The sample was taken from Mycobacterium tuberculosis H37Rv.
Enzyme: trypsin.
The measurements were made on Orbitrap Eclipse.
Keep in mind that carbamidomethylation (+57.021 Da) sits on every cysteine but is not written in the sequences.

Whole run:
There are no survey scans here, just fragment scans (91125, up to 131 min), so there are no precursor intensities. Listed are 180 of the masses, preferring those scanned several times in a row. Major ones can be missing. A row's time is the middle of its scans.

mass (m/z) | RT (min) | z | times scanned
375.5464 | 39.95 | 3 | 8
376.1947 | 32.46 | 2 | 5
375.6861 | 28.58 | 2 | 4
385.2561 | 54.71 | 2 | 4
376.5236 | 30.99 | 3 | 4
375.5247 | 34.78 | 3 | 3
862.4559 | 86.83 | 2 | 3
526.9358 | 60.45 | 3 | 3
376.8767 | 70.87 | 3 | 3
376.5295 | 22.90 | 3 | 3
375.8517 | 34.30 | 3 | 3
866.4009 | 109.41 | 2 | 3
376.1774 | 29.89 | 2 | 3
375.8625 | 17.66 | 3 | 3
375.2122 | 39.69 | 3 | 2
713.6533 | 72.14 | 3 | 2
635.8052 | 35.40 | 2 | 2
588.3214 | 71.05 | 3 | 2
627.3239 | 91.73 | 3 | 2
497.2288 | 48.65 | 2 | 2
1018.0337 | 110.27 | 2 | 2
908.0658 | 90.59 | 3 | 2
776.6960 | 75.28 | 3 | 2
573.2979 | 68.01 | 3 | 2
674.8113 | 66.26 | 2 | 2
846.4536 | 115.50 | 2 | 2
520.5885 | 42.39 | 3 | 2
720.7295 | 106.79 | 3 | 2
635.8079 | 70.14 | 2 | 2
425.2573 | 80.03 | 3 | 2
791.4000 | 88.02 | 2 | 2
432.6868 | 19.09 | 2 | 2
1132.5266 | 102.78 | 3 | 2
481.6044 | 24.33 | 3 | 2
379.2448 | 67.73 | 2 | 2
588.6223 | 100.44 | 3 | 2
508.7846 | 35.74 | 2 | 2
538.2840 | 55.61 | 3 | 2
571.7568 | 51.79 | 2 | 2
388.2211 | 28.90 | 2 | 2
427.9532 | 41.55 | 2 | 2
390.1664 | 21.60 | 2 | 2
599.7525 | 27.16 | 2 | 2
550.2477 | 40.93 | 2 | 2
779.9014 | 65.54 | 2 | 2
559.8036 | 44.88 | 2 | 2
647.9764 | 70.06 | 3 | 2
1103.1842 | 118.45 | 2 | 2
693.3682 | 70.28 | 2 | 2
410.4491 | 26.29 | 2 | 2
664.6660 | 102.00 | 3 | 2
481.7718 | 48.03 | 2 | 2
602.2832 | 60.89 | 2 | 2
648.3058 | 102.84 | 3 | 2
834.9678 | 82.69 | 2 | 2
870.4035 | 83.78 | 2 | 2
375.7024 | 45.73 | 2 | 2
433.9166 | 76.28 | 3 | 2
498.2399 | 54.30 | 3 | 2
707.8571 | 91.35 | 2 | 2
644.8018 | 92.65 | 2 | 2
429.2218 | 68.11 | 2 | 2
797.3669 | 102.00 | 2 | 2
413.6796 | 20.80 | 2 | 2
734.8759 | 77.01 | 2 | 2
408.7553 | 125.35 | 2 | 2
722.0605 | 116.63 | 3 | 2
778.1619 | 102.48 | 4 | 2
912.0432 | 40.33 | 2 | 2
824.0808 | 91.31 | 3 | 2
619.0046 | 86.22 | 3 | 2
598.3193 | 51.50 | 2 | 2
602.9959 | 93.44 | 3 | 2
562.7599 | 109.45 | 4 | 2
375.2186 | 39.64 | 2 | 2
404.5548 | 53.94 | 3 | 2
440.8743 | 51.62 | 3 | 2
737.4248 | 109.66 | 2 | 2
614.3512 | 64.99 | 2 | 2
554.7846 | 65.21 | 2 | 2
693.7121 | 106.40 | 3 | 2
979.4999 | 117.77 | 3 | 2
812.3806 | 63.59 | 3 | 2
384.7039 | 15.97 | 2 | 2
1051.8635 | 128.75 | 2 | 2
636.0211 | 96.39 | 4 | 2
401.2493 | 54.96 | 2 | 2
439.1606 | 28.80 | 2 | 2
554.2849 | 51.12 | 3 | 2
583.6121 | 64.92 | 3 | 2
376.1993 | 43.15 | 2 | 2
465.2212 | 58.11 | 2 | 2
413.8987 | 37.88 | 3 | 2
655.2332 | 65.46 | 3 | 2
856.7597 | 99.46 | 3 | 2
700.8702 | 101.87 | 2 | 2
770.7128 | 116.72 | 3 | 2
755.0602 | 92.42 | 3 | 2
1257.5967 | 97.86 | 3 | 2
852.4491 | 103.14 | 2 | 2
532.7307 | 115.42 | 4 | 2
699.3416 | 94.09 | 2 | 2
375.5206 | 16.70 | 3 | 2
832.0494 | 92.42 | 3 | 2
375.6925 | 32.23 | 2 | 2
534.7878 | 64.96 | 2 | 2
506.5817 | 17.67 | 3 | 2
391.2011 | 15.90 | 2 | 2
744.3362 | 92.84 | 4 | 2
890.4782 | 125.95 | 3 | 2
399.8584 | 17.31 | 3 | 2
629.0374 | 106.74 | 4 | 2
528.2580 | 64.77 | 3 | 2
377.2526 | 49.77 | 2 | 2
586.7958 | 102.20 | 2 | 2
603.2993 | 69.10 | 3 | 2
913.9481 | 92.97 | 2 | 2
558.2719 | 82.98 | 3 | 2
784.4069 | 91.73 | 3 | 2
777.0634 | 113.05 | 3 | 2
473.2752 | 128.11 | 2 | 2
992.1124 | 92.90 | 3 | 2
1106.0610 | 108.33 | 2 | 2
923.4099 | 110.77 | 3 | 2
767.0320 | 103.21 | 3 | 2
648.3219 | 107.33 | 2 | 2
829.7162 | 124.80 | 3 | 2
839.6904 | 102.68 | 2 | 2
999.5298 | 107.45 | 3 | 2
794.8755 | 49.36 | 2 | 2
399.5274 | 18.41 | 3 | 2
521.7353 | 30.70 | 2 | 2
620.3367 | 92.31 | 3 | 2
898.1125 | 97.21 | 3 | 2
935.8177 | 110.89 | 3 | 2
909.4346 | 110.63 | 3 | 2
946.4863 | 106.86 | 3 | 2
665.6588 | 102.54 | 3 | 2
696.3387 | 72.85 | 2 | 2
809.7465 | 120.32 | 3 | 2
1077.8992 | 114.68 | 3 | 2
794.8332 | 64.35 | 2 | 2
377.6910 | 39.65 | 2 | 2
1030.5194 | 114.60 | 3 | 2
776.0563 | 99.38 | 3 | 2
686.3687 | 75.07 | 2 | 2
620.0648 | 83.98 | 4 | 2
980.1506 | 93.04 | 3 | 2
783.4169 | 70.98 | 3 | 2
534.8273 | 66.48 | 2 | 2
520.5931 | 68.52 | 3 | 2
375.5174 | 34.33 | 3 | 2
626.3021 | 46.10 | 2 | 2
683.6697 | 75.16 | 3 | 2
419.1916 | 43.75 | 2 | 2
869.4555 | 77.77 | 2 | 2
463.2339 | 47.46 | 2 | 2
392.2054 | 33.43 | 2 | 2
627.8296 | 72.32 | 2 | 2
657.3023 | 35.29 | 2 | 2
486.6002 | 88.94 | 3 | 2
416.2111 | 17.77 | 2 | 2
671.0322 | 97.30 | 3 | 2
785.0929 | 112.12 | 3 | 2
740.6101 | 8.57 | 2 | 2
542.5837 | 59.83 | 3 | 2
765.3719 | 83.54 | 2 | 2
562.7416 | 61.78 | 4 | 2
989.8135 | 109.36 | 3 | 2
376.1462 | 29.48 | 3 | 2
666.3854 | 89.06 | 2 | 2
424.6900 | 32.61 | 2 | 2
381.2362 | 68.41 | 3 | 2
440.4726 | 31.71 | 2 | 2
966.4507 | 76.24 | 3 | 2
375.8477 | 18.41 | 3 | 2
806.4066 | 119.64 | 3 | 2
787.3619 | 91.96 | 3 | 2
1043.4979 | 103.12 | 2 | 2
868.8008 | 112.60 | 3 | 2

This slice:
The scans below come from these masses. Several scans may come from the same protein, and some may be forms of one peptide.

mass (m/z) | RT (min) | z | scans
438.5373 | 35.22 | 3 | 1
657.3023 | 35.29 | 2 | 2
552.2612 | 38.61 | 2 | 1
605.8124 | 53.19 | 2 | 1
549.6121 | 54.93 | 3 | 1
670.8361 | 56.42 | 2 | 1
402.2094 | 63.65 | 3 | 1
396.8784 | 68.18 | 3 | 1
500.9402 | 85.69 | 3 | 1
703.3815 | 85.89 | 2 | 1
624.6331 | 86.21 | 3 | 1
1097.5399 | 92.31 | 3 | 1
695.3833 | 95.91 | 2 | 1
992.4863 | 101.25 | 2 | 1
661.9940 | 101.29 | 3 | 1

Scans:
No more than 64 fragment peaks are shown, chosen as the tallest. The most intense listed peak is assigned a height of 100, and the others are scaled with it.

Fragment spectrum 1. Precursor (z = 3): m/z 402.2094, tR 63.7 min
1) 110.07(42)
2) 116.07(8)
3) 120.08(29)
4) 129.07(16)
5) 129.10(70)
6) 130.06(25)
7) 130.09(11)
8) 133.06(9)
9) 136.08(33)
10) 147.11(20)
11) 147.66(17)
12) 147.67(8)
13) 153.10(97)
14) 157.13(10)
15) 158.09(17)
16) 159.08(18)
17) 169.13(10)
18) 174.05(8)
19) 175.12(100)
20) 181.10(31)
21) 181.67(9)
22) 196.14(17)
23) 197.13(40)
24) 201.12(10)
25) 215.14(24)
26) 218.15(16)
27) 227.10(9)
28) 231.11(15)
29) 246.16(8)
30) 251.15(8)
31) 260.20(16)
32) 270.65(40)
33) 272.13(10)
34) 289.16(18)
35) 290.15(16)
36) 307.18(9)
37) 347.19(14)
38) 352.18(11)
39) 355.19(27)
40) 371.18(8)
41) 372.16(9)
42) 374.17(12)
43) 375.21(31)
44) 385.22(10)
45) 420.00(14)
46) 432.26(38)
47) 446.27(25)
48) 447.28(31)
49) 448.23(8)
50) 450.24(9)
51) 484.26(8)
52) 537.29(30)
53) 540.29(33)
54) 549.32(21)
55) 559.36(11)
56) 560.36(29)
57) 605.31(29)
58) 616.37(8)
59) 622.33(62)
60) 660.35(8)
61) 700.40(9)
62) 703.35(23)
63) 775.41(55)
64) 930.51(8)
Ions assigned: y1 175.12, y2 290.15, y4 540.29, y4²⁺ 270.65, y5 703.35, y5²⁺ 352.18, y1-NH3 158.09, y2-H2O 272.13, y3-H2O 385.22, b3-H2O 371.18, b3-NH3 372.16, b4-H2O 484.26, imm(H) 110.07, imm(Y) 136.08
Candidate: QIM[Oxidation]LYHLDR
Conf.: confident, 99%
From: Protein translocase subunit SecA 2 (secA2, P9WGP3)

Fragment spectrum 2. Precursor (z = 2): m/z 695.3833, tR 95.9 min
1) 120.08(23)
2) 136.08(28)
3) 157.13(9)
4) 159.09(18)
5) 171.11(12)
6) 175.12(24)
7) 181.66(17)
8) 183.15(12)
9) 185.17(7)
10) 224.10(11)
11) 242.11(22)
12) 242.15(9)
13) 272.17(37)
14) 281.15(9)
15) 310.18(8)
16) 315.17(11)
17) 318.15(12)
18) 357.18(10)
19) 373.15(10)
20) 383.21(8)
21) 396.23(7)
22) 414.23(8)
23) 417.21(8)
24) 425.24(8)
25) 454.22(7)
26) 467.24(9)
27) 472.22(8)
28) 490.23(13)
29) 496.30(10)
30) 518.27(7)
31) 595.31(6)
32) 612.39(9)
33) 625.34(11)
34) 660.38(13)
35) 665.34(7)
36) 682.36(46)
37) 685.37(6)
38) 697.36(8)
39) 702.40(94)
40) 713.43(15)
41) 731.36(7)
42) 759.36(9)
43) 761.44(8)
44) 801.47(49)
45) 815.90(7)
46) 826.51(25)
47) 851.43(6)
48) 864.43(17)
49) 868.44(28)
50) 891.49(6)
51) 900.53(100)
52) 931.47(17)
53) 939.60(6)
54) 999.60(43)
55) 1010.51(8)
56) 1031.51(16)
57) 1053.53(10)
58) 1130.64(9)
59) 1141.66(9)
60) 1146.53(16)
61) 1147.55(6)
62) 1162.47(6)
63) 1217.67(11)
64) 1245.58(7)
Ions assigned: y1 175.12, y6 702.40, y7 801.47, y8 900.53, y9 999.60, y10 1130.64, y11 1217.67, b5 490.23, y6-NH3 685.37, b3-H2O 242.11, b4-H2O 373.15, b5-H2O 472.22, internal SMV 318.15, internal SMVV 417.21
Candidate: ATSMVVVPVMLSR
Conf.: confident, 99%
From: Long-chain-fatty-acid--CoA ligase FadD13 (fadD2, P95227)

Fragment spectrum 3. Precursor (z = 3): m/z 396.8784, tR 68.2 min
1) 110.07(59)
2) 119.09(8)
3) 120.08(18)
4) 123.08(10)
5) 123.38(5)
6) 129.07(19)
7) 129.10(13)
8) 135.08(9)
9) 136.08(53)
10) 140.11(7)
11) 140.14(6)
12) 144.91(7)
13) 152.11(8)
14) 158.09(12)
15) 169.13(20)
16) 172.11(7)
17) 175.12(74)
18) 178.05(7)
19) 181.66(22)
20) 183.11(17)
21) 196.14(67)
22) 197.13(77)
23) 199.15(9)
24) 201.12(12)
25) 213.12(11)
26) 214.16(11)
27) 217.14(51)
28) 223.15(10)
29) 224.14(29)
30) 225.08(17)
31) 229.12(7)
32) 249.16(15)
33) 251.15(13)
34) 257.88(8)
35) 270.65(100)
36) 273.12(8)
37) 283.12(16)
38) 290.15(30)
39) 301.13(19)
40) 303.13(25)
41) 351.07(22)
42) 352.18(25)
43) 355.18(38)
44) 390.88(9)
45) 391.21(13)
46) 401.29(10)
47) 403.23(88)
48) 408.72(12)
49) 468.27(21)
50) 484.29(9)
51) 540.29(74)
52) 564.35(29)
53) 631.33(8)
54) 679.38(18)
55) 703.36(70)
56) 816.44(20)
Compared with scan 1, this peptide measures about 15.99 Da lighter. Shared peaks include that scan's y1, y2, y4, y4²⁺, y5 and y5²⁺.
Ions assigned: y1 175.12, y2 290.15, y3 403.23, y4 540.29, y4²⁺ 270.65, y5 703.36, y5²⁺ 352.18, y6 816.44, y6²⁺ 408.72, y1-NH3 158.09, y2-NH3 273.12, b2-H2O 224.14, b3-H2O 355.18, b4-H2O 468.27, b5-H2O 631.33, a2 214.16, parent-H2O³⁺ 390.88, parent-NH3³⁺ 391.21, internal LD-CO 201.12, internal LD 229.12, internal HL 251.15, internal YH 301.13, imm(H) 110.07, imm(Y) 136.08
Candidate: QIMLYHLDR
Conf.: confident, 99%
From: Protein translocase subunit SecA 2 (secA2, P9WGP3)

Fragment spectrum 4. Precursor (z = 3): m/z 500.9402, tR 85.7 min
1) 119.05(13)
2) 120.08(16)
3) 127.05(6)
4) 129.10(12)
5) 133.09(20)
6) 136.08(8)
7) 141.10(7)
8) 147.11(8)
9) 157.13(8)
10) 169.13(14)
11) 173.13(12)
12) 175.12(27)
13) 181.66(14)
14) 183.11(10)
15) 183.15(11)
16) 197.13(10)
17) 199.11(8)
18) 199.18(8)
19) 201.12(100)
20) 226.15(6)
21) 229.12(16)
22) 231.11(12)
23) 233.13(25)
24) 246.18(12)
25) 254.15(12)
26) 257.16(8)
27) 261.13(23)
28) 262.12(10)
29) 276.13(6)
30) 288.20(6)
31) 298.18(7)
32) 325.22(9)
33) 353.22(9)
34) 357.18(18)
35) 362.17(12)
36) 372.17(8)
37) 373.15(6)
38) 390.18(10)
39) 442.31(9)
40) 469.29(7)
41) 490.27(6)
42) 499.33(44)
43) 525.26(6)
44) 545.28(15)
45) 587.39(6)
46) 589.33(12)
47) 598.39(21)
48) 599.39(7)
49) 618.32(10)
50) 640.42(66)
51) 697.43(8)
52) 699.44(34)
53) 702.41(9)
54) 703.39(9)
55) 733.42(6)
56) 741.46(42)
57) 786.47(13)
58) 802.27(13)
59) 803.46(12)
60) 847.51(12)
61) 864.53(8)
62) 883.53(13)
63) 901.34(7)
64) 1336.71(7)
Ions assigned: y1 147.11, y2 246.18, y3²⁺ 173.13, y5 499.33, y6 598.39, y7 699.44, y8 786.47, y9 883.53, b2 229.12, b3 357.18, y1-H2O 129.10, a2 201.12, internal VGP 254.15, internal VGPV 353.22, internal QFN 390.18, imm(F) 120.08
Candidate: DLQFNPSTVGPVVK
Conf.: confident, 99%
From: Long-chain-fatty-acid--CoA ligase FadD13 (fadD2, P95227)

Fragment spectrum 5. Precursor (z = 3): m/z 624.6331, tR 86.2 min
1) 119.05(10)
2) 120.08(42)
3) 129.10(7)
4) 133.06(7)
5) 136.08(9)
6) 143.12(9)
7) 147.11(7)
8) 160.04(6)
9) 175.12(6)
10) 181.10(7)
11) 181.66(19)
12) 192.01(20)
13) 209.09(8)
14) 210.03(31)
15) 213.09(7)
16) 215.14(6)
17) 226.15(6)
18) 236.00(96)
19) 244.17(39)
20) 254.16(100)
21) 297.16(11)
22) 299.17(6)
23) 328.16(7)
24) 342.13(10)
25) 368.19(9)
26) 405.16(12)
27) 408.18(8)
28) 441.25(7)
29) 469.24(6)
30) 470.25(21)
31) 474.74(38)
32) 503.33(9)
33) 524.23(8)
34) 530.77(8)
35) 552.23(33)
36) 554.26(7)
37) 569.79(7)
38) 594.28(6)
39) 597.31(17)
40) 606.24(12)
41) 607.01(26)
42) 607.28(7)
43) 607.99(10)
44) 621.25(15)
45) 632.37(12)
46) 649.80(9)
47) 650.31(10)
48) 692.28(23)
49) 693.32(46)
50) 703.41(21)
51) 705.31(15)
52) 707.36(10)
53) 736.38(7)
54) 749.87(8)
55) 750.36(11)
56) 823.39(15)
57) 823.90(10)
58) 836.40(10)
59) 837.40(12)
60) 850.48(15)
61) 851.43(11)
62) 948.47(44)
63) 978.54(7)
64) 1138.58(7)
Ions assigned: y1 147.11, y2 244.17, b2 254.16, b10 1138.58, b10²⁺ 569.79, b11²⁺ 649.80, y1-H2O 129.10, y2-H2O 226.15, b11²⁺ isotope 650.31
Candidate: RPCRM[Oxidation]PVAPGCGSWPK
Conf.: tentative, 40%
From: Uncharacterized protein (ERS007657_02870, A0A655FM50), if the peptide is right

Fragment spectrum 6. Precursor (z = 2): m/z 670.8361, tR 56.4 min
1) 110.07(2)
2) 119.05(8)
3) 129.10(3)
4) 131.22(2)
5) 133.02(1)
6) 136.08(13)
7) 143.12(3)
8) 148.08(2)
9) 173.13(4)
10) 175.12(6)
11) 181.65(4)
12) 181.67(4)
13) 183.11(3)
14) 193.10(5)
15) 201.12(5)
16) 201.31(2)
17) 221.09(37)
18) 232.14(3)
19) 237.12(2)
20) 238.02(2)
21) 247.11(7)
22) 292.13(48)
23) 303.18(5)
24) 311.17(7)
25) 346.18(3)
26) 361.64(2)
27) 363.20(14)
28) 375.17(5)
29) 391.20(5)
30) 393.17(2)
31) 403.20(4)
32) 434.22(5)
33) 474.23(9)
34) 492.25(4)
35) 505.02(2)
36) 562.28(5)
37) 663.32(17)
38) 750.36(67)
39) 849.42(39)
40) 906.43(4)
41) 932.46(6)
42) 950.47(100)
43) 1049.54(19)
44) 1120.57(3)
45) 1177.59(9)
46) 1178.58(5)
Ions assigned: y1 175.12, y2 232.14, y3 303.18, y4 434.22, y5 562.28, y6 663.32, y7 750.36, y8 849.42, y9 950.47, y10 1049.54, y11 1120.57, y12 1177.59, b2 221.09, b3 292.13, b4 391.20, b5 492.25, y9-H2O 932.46, b5-H2O 474.23, a2 193.10, a4 363.20, internal VT-CO 173.13, internal VT-H2O 183.11, internal VT 201.12, imm(Y) 136.08
Candidate: YGAVTVSTQMAGR
Conf.: confident, 99%
From: Protein translocase subunit SecA 2 (secA2, P9WGP3)

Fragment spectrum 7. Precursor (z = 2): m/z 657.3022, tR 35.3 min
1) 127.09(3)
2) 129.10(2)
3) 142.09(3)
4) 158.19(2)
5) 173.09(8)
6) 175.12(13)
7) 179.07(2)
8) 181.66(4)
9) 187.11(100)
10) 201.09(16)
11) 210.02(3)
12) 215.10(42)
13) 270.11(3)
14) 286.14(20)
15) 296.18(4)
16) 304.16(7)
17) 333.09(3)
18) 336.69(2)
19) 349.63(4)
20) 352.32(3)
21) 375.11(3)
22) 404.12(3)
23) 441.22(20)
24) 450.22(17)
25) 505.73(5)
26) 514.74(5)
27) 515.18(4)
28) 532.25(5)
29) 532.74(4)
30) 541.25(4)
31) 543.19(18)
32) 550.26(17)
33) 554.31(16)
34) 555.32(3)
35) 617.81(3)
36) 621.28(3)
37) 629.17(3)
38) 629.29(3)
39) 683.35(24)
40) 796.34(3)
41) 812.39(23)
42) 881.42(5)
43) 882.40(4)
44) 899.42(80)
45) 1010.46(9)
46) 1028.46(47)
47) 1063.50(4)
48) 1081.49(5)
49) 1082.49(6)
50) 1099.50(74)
Ions assigned: y1 175.12, y2 304.16, y3 441.22, y4 554.31, y5 683.35, y6 812.39, y7 899.42, y7²⁺ 450.22, y8 1028.46, y8²⁺ 514.74, y9 1099.50, y9²⁺ 550.26, b2 215.10, b3 286.14, b9²⁺ 505.73, y7-H2O 881.42, y7-NH3 882.40, y9-H2O 1081.49, y9-H2O²⁺ 541.25, a2 187.11, internal AE-CO 173.09, internal AE 201.09
Candidate: DVAESEELHER
Conf.: confident, 99%
From: Protein translocase subunit SecA 2 (secA2, P9WGP3)

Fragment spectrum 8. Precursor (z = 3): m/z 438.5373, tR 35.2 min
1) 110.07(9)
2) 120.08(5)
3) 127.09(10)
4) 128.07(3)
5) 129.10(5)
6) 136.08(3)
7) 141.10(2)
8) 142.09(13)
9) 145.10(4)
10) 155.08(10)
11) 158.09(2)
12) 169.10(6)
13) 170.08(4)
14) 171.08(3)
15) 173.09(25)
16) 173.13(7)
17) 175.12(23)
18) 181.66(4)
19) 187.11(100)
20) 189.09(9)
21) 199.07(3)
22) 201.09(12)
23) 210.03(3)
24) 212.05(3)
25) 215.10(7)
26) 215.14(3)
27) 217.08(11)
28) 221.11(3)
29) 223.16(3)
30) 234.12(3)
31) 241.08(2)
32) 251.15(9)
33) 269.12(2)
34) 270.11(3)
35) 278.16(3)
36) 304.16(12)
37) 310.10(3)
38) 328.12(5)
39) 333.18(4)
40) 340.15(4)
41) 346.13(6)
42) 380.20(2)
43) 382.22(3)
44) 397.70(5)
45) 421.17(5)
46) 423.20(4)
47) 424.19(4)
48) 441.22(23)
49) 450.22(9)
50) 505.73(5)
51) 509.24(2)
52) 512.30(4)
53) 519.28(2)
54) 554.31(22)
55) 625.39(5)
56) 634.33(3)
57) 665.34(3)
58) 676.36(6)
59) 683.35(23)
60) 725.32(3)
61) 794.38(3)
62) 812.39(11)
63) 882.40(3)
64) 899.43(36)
The same neutral mass as scan 7, at another charge and at about the same time. Shared peaks include that scan's y1, y2, y3, y4, y5, y6, y7 and y7²⁺.
Ions assigned: y1 175.12, y2 304.16, y3 441.22, y3²⁺ 221.11, y4 554.31, y5 683.35, y6 812.39, y7 899.43, y7²⁺ 450.22, b2 215.10, b9²⁺ 505.73, y1-NH3 158.09, y3-NH3 424.19, y5-H2O 665.34, y5-H2O²⁺ 333.18, y6-H2O 794.38, y6-H2O²⁺ 397.70, y7-NH3 882.40, a2 187.11, internal AE-CO 173.09, internal ES-CO 189.09, internal ES-H2O 199.07, internal AE 201.09, internal ES 217.08, internal LH-CO 223.16, internal LH 251.15, internal ESE-H2O 328.12, internal ESE 346.13, internal ELH 380.20, internal EELH 509.24, imm(H) 110.07
Candidate: DVAESEELHER
Conf.: confident, 99%
From: Protein translocase subunit SecA 2 (secA2, P9WGP3)

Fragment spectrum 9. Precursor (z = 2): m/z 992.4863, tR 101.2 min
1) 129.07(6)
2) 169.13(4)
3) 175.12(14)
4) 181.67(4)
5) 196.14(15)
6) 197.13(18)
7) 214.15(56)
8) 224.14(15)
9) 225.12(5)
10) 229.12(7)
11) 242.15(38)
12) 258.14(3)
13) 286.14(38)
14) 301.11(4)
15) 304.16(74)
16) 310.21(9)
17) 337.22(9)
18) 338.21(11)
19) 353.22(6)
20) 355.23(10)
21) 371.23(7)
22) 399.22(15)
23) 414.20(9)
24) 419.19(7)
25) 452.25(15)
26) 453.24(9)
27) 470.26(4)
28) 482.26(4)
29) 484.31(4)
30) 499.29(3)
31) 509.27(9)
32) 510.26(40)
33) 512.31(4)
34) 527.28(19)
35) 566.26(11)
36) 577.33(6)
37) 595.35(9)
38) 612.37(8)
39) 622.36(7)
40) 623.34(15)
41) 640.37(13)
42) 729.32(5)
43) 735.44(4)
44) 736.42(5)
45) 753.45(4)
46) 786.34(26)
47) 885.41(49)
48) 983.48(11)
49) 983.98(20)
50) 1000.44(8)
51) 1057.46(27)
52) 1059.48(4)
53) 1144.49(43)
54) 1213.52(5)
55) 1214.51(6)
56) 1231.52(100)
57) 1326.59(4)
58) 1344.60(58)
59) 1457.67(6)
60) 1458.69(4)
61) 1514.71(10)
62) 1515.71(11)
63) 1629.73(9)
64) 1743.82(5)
Ions assigned: y1 175.12, y2 304.16, y3 419.19, y4 566.26, y5 729.32, y6 786.34, y7 885.41, y8 1000.44, y9 1057.46, y10 1144.49, y11 1231.52, y12 1344.60, y14 1514.71, y15 1629.73, b2 242.15, b3 355.23, b4 470.26, b5 527.28, b6 640.37, b7 753.45, y11-H2O 1213.52, y12-H2O 1326.59, b2-H2O 224.14, b2-NH3 225.12, b3-H2O 337.22, b3-NH3 338.21, b4-H2O 452.25, b5-H2O 509.27, b5-NH3 510.26, b6-H2O 622.36, b6-NH3 623.34, b7-H2O 735.44, b7-NH3 736.42, a2 214.15, a5 499.29, a6 612.37, parent-H2O²⁺ 983.48, parent-NH3²⁺ 983.98, internal ID 229.12, internal IDG 286.14, internal GLLS 371.23, internal IIDG 399.22, y14 isotope 1515.71
Candidate: QIIDGLLSSGDVGYFDER
Conf.: confident, 99%
From: Long-chain-fatty-acid--CoA ligase FadD13 (fadD2, P95227)

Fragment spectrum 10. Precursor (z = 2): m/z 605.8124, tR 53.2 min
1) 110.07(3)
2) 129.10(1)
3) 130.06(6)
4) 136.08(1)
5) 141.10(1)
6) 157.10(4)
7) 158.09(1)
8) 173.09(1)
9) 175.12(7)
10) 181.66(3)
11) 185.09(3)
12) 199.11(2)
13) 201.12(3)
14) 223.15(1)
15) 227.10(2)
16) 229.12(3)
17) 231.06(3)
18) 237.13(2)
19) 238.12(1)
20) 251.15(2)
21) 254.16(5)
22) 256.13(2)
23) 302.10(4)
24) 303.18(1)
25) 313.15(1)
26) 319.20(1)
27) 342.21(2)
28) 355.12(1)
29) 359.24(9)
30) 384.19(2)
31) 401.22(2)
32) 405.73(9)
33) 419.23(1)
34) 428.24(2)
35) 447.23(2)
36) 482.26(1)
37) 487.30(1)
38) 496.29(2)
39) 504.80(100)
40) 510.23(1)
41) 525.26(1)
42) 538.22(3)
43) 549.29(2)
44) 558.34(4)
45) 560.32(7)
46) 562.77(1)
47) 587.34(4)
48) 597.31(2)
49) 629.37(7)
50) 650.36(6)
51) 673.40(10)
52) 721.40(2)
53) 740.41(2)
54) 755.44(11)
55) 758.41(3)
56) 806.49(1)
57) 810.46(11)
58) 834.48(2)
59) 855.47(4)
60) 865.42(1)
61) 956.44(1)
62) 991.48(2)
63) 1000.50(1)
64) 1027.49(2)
Ions assigned: y1 175.12, y4 447.23, y5 560.32, y6 673.40, y7 810.46, y7²⁺ 405.73, b2 231.06, b3 302.10, b5 538.22, y1-NH3 158.09, a5 510.23, imm(H) 110.07
Candidate: DDAVHLINASR
Conf.: confident, 99%
From: Protein translocase subunit SecA 2 (secA2, P9WGP3)

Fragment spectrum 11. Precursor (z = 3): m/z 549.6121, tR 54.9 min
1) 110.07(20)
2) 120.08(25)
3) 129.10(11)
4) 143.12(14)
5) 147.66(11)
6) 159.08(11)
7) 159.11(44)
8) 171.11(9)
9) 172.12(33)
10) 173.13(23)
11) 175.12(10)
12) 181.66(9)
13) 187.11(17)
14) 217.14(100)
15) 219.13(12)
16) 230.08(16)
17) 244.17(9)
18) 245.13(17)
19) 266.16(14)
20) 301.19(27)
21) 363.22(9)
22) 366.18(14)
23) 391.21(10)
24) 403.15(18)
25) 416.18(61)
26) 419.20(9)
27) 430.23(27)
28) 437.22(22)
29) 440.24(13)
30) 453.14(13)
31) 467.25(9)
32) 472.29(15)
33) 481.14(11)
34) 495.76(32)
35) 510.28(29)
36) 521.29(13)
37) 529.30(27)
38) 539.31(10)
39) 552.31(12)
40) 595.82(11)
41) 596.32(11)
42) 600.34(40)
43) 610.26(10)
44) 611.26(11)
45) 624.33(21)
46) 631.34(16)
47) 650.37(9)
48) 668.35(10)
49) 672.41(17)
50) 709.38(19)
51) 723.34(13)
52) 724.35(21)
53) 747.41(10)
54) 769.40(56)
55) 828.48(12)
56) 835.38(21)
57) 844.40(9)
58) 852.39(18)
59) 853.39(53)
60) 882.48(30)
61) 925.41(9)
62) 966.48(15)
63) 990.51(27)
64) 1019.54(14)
Ions assigned: y1 175.12, y3 440.24, y4 539.31, y5 668.35, y6 769.40, y7 882.48, y8 1019.54, y8²⁺ 510.28, y10²⁺ 624.33, y12²⁺ 709.38, b2 230.08, b6-NH3 611.26, internal VEH 366.18, imm(H) 110.07
Candidate: NDGIVEHITEVHQR
Conf.: confident, 99%
From: Protein translocase subunit SecA 2 (secA2, P9WGP3)
Apparently also in the isolation window: MIEIGHPGGGE, charge 2, m/z 548.76; its peaks: b2 245.13, y5 416.18, y7 610.26, y8 723.34, y9 852.39

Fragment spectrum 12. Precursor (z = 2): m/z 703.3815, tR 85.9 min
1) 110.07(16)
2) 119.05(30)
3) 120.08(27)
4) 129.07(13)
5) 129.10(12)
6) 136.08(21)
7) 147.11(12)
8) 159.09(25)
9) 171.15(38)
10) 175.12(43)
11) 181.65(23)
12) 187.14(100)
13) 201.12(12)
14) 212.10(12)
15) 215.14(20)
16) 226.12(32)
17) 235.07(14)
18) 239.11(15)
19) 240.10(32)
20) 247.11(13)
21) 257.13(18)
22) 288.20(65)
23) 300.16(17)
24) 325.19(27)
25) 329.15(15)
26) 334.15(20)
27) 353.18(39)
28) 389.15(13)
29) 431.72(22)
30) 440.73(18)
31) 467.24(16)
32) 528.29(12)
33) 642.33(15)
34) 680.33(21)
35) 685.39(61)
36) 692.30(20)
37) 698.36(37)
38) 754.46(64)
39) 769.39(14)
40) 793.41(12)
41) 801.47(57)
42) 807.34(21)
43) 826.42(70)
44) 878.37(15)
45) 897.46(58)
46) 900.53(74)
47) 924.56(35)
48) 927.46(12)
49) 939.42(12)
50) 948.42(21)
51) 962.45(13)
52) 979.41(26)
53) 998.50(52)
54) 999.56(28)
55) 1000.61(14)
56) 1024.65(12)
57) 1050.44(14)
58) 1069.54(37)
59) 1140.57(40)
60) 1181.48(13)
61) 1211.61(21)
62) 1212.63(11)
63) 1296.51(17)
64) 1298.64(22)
Relative to scan 2, the neutral mass is about 16.00 Da heavier. Recurring here: that scan's y1, y7 and y8.
Ions assigned: y1 175.12, y7 801.47, y8 900.53, b4-H2O 389.15
Candidate: ATSM[Oxidation]VVVPVMLSR
Conf.: fairly confident, 90%
From: Long-chain-fatty-acid--CoA ligase FadD13 (fadD2, P95227)

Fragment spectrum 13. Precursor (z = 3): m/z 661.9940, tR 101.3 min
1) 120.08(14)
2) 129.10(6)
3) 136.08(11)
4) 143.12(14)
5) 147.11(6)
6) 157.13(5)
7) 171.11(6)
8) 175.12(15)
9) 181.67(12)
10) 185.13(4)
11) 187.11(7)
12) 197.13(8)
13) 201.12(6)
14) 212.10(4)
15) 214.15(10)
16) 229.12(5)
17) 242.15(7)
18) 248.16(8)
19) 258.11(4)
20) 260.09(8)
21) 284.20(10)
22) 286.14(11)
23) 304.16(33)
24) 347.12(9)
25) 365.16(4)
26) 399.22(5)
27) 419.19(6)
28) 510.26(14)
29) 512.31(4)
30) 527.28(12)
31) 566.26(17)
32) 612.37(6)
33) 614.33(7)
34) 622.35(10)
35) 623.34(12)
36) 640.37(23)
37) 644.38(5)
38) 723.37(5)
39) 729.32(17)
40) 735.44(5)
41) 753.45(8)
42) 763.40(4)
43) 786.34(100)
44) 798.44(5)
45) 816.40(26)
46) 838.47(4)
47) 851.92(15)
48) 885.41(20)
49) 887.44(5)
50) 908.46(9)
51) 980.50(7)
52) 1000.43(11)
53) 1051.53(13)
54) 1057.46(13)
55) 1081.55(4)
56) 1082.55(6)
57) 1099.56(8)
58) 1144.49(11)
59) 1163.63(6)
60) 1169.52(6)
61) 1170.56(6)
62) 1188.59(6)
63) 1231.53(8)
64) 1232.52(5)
The same neutral mass as scan 9, at another charge and at about the same time. The peaks in common include scan 9's y4, y5, y6, y7, y8, y9, y10 and y11.
Ions assigned: y1 175.12, y2 304.16, y3 419.19, y4 566.26, y5 729.32, y5²⁺ 365.16, y6 786.34, y7 885.41, y8 1000.43, y9 1057.46, y10 1144.49, y11 1231.53, b2 242.15, b5 527.28, b6 640.37, b7 753.45, b11 1099.56, b5-NH3 510.26, b6-H2O 622.35, b6-NH3 623.34, b7-H2O 735.44, b11-H2O 1081.55, a2 214.15, a6 612.37, internal LS 201.12, internal ID 229.12, internal SGD 260.09, internal IDG 286.14, internal SSGD 347.12, internal IIDG 399.22, imm(F) 120.08, imm(Y) 136.08, b11-H2O isotope 1082.55
Candidate: QIIDGLLSSGDVGYFDER
Conf.: confident, 99%
From: Long-chain-fatty-acid--CoA ligase FadD13 (fadD2, P95227)
Apparently also in the isolation window: GLLAGESGIHALEDEFVTK, charge 3, m/z 662.68; its peaks: y1 147.11, b2 171.11, y2 248.16, b3 284.20, b9 798.44, y9 1051.53, y10 1188.59

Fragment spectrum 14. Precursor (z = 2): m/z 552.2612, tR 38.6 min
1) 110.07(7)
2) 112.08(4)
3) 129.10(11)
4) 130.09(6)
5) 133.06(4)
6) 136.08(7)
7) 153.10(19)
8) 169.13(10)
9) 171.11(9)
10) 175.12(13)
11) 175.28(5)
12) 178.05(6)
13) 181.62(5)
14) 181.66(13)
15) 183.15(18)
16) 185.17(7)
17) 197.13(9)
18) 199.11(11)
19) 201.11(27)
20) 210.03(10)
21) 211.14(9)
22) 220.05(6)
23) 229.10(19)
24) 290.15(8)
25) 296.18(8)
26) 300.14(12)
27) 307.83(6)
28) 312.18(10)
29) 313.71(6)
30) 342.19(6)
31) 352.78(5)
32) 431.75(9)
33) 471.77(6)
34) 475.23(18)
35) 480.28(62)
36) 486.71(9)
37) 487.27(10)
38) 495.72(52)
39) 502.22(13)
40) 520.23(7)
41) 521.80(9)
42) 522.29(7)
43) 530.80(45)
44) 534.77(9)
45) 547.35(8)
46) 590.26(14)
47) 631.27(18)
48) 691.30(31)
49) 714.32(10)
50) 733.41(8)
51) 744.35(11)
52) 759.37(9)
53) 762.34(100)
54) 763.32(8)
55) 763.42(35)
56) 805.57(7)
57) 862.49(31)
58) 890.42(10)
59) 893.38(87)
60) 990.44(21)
Ions assigned: y1 175.12, y4 475.23, y5 590.26, y6 691.30, y7 762.34, y8 893.38, y9 990.44, y9²⁺ 495.72, b2 211.14, b3 342.19, y9-H2O²⁺ 486.71, a2 183.15, internal PMA 300.14
Candidate: LPMATDENGR
Conf.: confident, 99%
From: Protein translocase subunit SecA 2 (secA2, P9WGP3)

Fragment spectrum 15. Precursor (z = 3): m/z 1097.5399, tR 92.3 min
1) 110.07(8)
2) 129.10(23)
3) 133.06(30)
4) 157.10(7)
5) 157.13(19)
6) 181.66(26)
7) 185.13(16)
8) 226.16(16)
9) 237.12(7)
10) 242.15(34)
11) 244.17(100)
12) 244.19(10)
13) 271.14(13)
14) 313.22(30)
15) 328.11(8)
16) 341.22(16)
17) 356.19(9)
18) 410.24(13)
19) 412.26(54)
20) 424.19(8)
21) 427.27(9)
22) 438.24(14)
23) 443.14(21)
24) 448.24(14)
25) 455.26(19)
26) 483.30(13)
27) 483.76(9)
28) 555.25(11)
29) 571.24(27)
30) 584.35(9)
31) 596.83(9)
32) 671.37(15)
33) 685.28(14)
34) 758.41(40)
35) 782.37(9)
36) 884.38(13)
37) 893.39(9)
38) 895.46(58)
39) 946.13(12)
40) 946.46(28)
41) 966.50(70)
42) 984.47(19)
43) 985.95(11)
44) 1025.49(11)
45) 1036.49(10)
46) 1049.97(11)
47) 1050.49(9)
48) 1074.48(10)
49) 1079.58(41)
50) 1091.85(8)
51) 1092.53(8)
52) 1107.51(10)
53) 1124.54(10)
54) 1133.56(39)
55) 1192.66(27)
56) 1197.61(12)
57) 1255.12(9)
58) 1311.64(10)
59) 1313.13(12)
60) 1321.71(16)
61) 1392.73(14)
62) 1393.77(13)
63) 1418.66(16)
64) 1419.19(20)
Ions assigned: y2 244.17, y4 412.26, y5 483.30, y6 584.35, y7 671.37, y8 758.41, y9 895.46, y9²⁺ 448.24, y10 966.50, y10²⁺ 483.76, y11 1079.58, y12 1192.66, y12²⁺ 596.83, y13 1321.71, y14 1392.73, y23²⁺ 1133.56, y24²⁺ 1197.61, y25²⁺ 1255.12, y28²⁺ 1418.66, b2 185.13, b3 242.15, b4 341.22, b5 455.26, b8 782.37, b10 1025.49, b18²⁺ 893.39, b21²⁺ 1049.97, y1-H2O 129.10, y2-H2O 226.16, y23-H2O²⁺ 1124.54, b5-NH3 438.24, b18-H2O²⁺ 884.38, a2 157.13, a4 313.22, a5 427.27, parent-NH3³⁺ 1091.85, internal GV 157.10, internal GVN 271.14, internal PDD 328.11, internal PDDD 443.14, internal PDDDK 571.24, imm(H) 110.07
Candidate: ALGVNPDDDKPSGSSDETLAELIAHSSTAPAPK
Conf.: confident, 99%
From: Long-chain-fatty-acid--CoA ligase FadD13 (fadD2, P95227)

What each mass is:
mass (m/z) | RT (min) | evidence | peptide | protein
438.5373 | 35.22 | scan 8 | DVAESEELHER | secA2
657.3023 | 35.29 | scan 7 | DVAESEELHER | secA2
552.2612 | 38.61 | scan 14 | LPMATDENGR | secA2
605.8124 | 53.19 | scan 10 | DDAVHLINASR | secA2
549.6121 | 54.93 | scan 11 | NDGIVEHITEVHQR | secA2
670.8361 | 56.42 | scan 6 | YGAVTVSTQMAGR | secA2
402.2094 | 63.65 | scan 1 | QIM[Oxidation]LYHLDR | secA2
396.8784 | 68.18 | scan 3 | QIMLYHLDR | secA2
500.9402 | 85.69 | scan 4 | DLQFNPSTVGPVVK | fadD2
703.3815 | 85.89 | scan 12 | ATSM[Oxidation]VVVPVMLSR | fadD2
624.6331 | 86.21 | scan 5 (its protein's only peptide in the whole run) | RPCRM[Oxidation]PVAPGCGSWPK (only a guess) | Uncharacterized protein (A0A655FM50), if the peptide is right (rests on one peptide)
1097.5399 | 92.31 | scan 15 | ALGVNPDDDKPSGSSDETLAELIAHSSTAPAPK | fadD2
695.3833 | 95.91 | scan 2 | ATSMVVVPVMLSR | fadD2
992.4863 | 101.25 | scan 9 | QIIDGLLSSGDVGYFDER | fadD2
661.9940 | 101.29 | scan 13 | QIIDGLLSSGDVGYFDER | fadD2

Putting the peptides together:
- Scans 1, 3, 6, 7, 8, 10, 11 and 14: 6 peptides of Protein translocase subunit SecA 2 (secA2, P9WGP3). These scans cover residues 353-363, 458-471, 481-491, 520-532, 605-614 and 699-707 of its 808 residues.
- Scans 2, 4, 9, 12, 13 and 15: 4 peptides of Long-chain-fatty-acid--CoA ligase FadD13 (fadD2, P95227). These scans cover residues 184-216, 308-320, 382-395 and 435-452 of its 560 residues.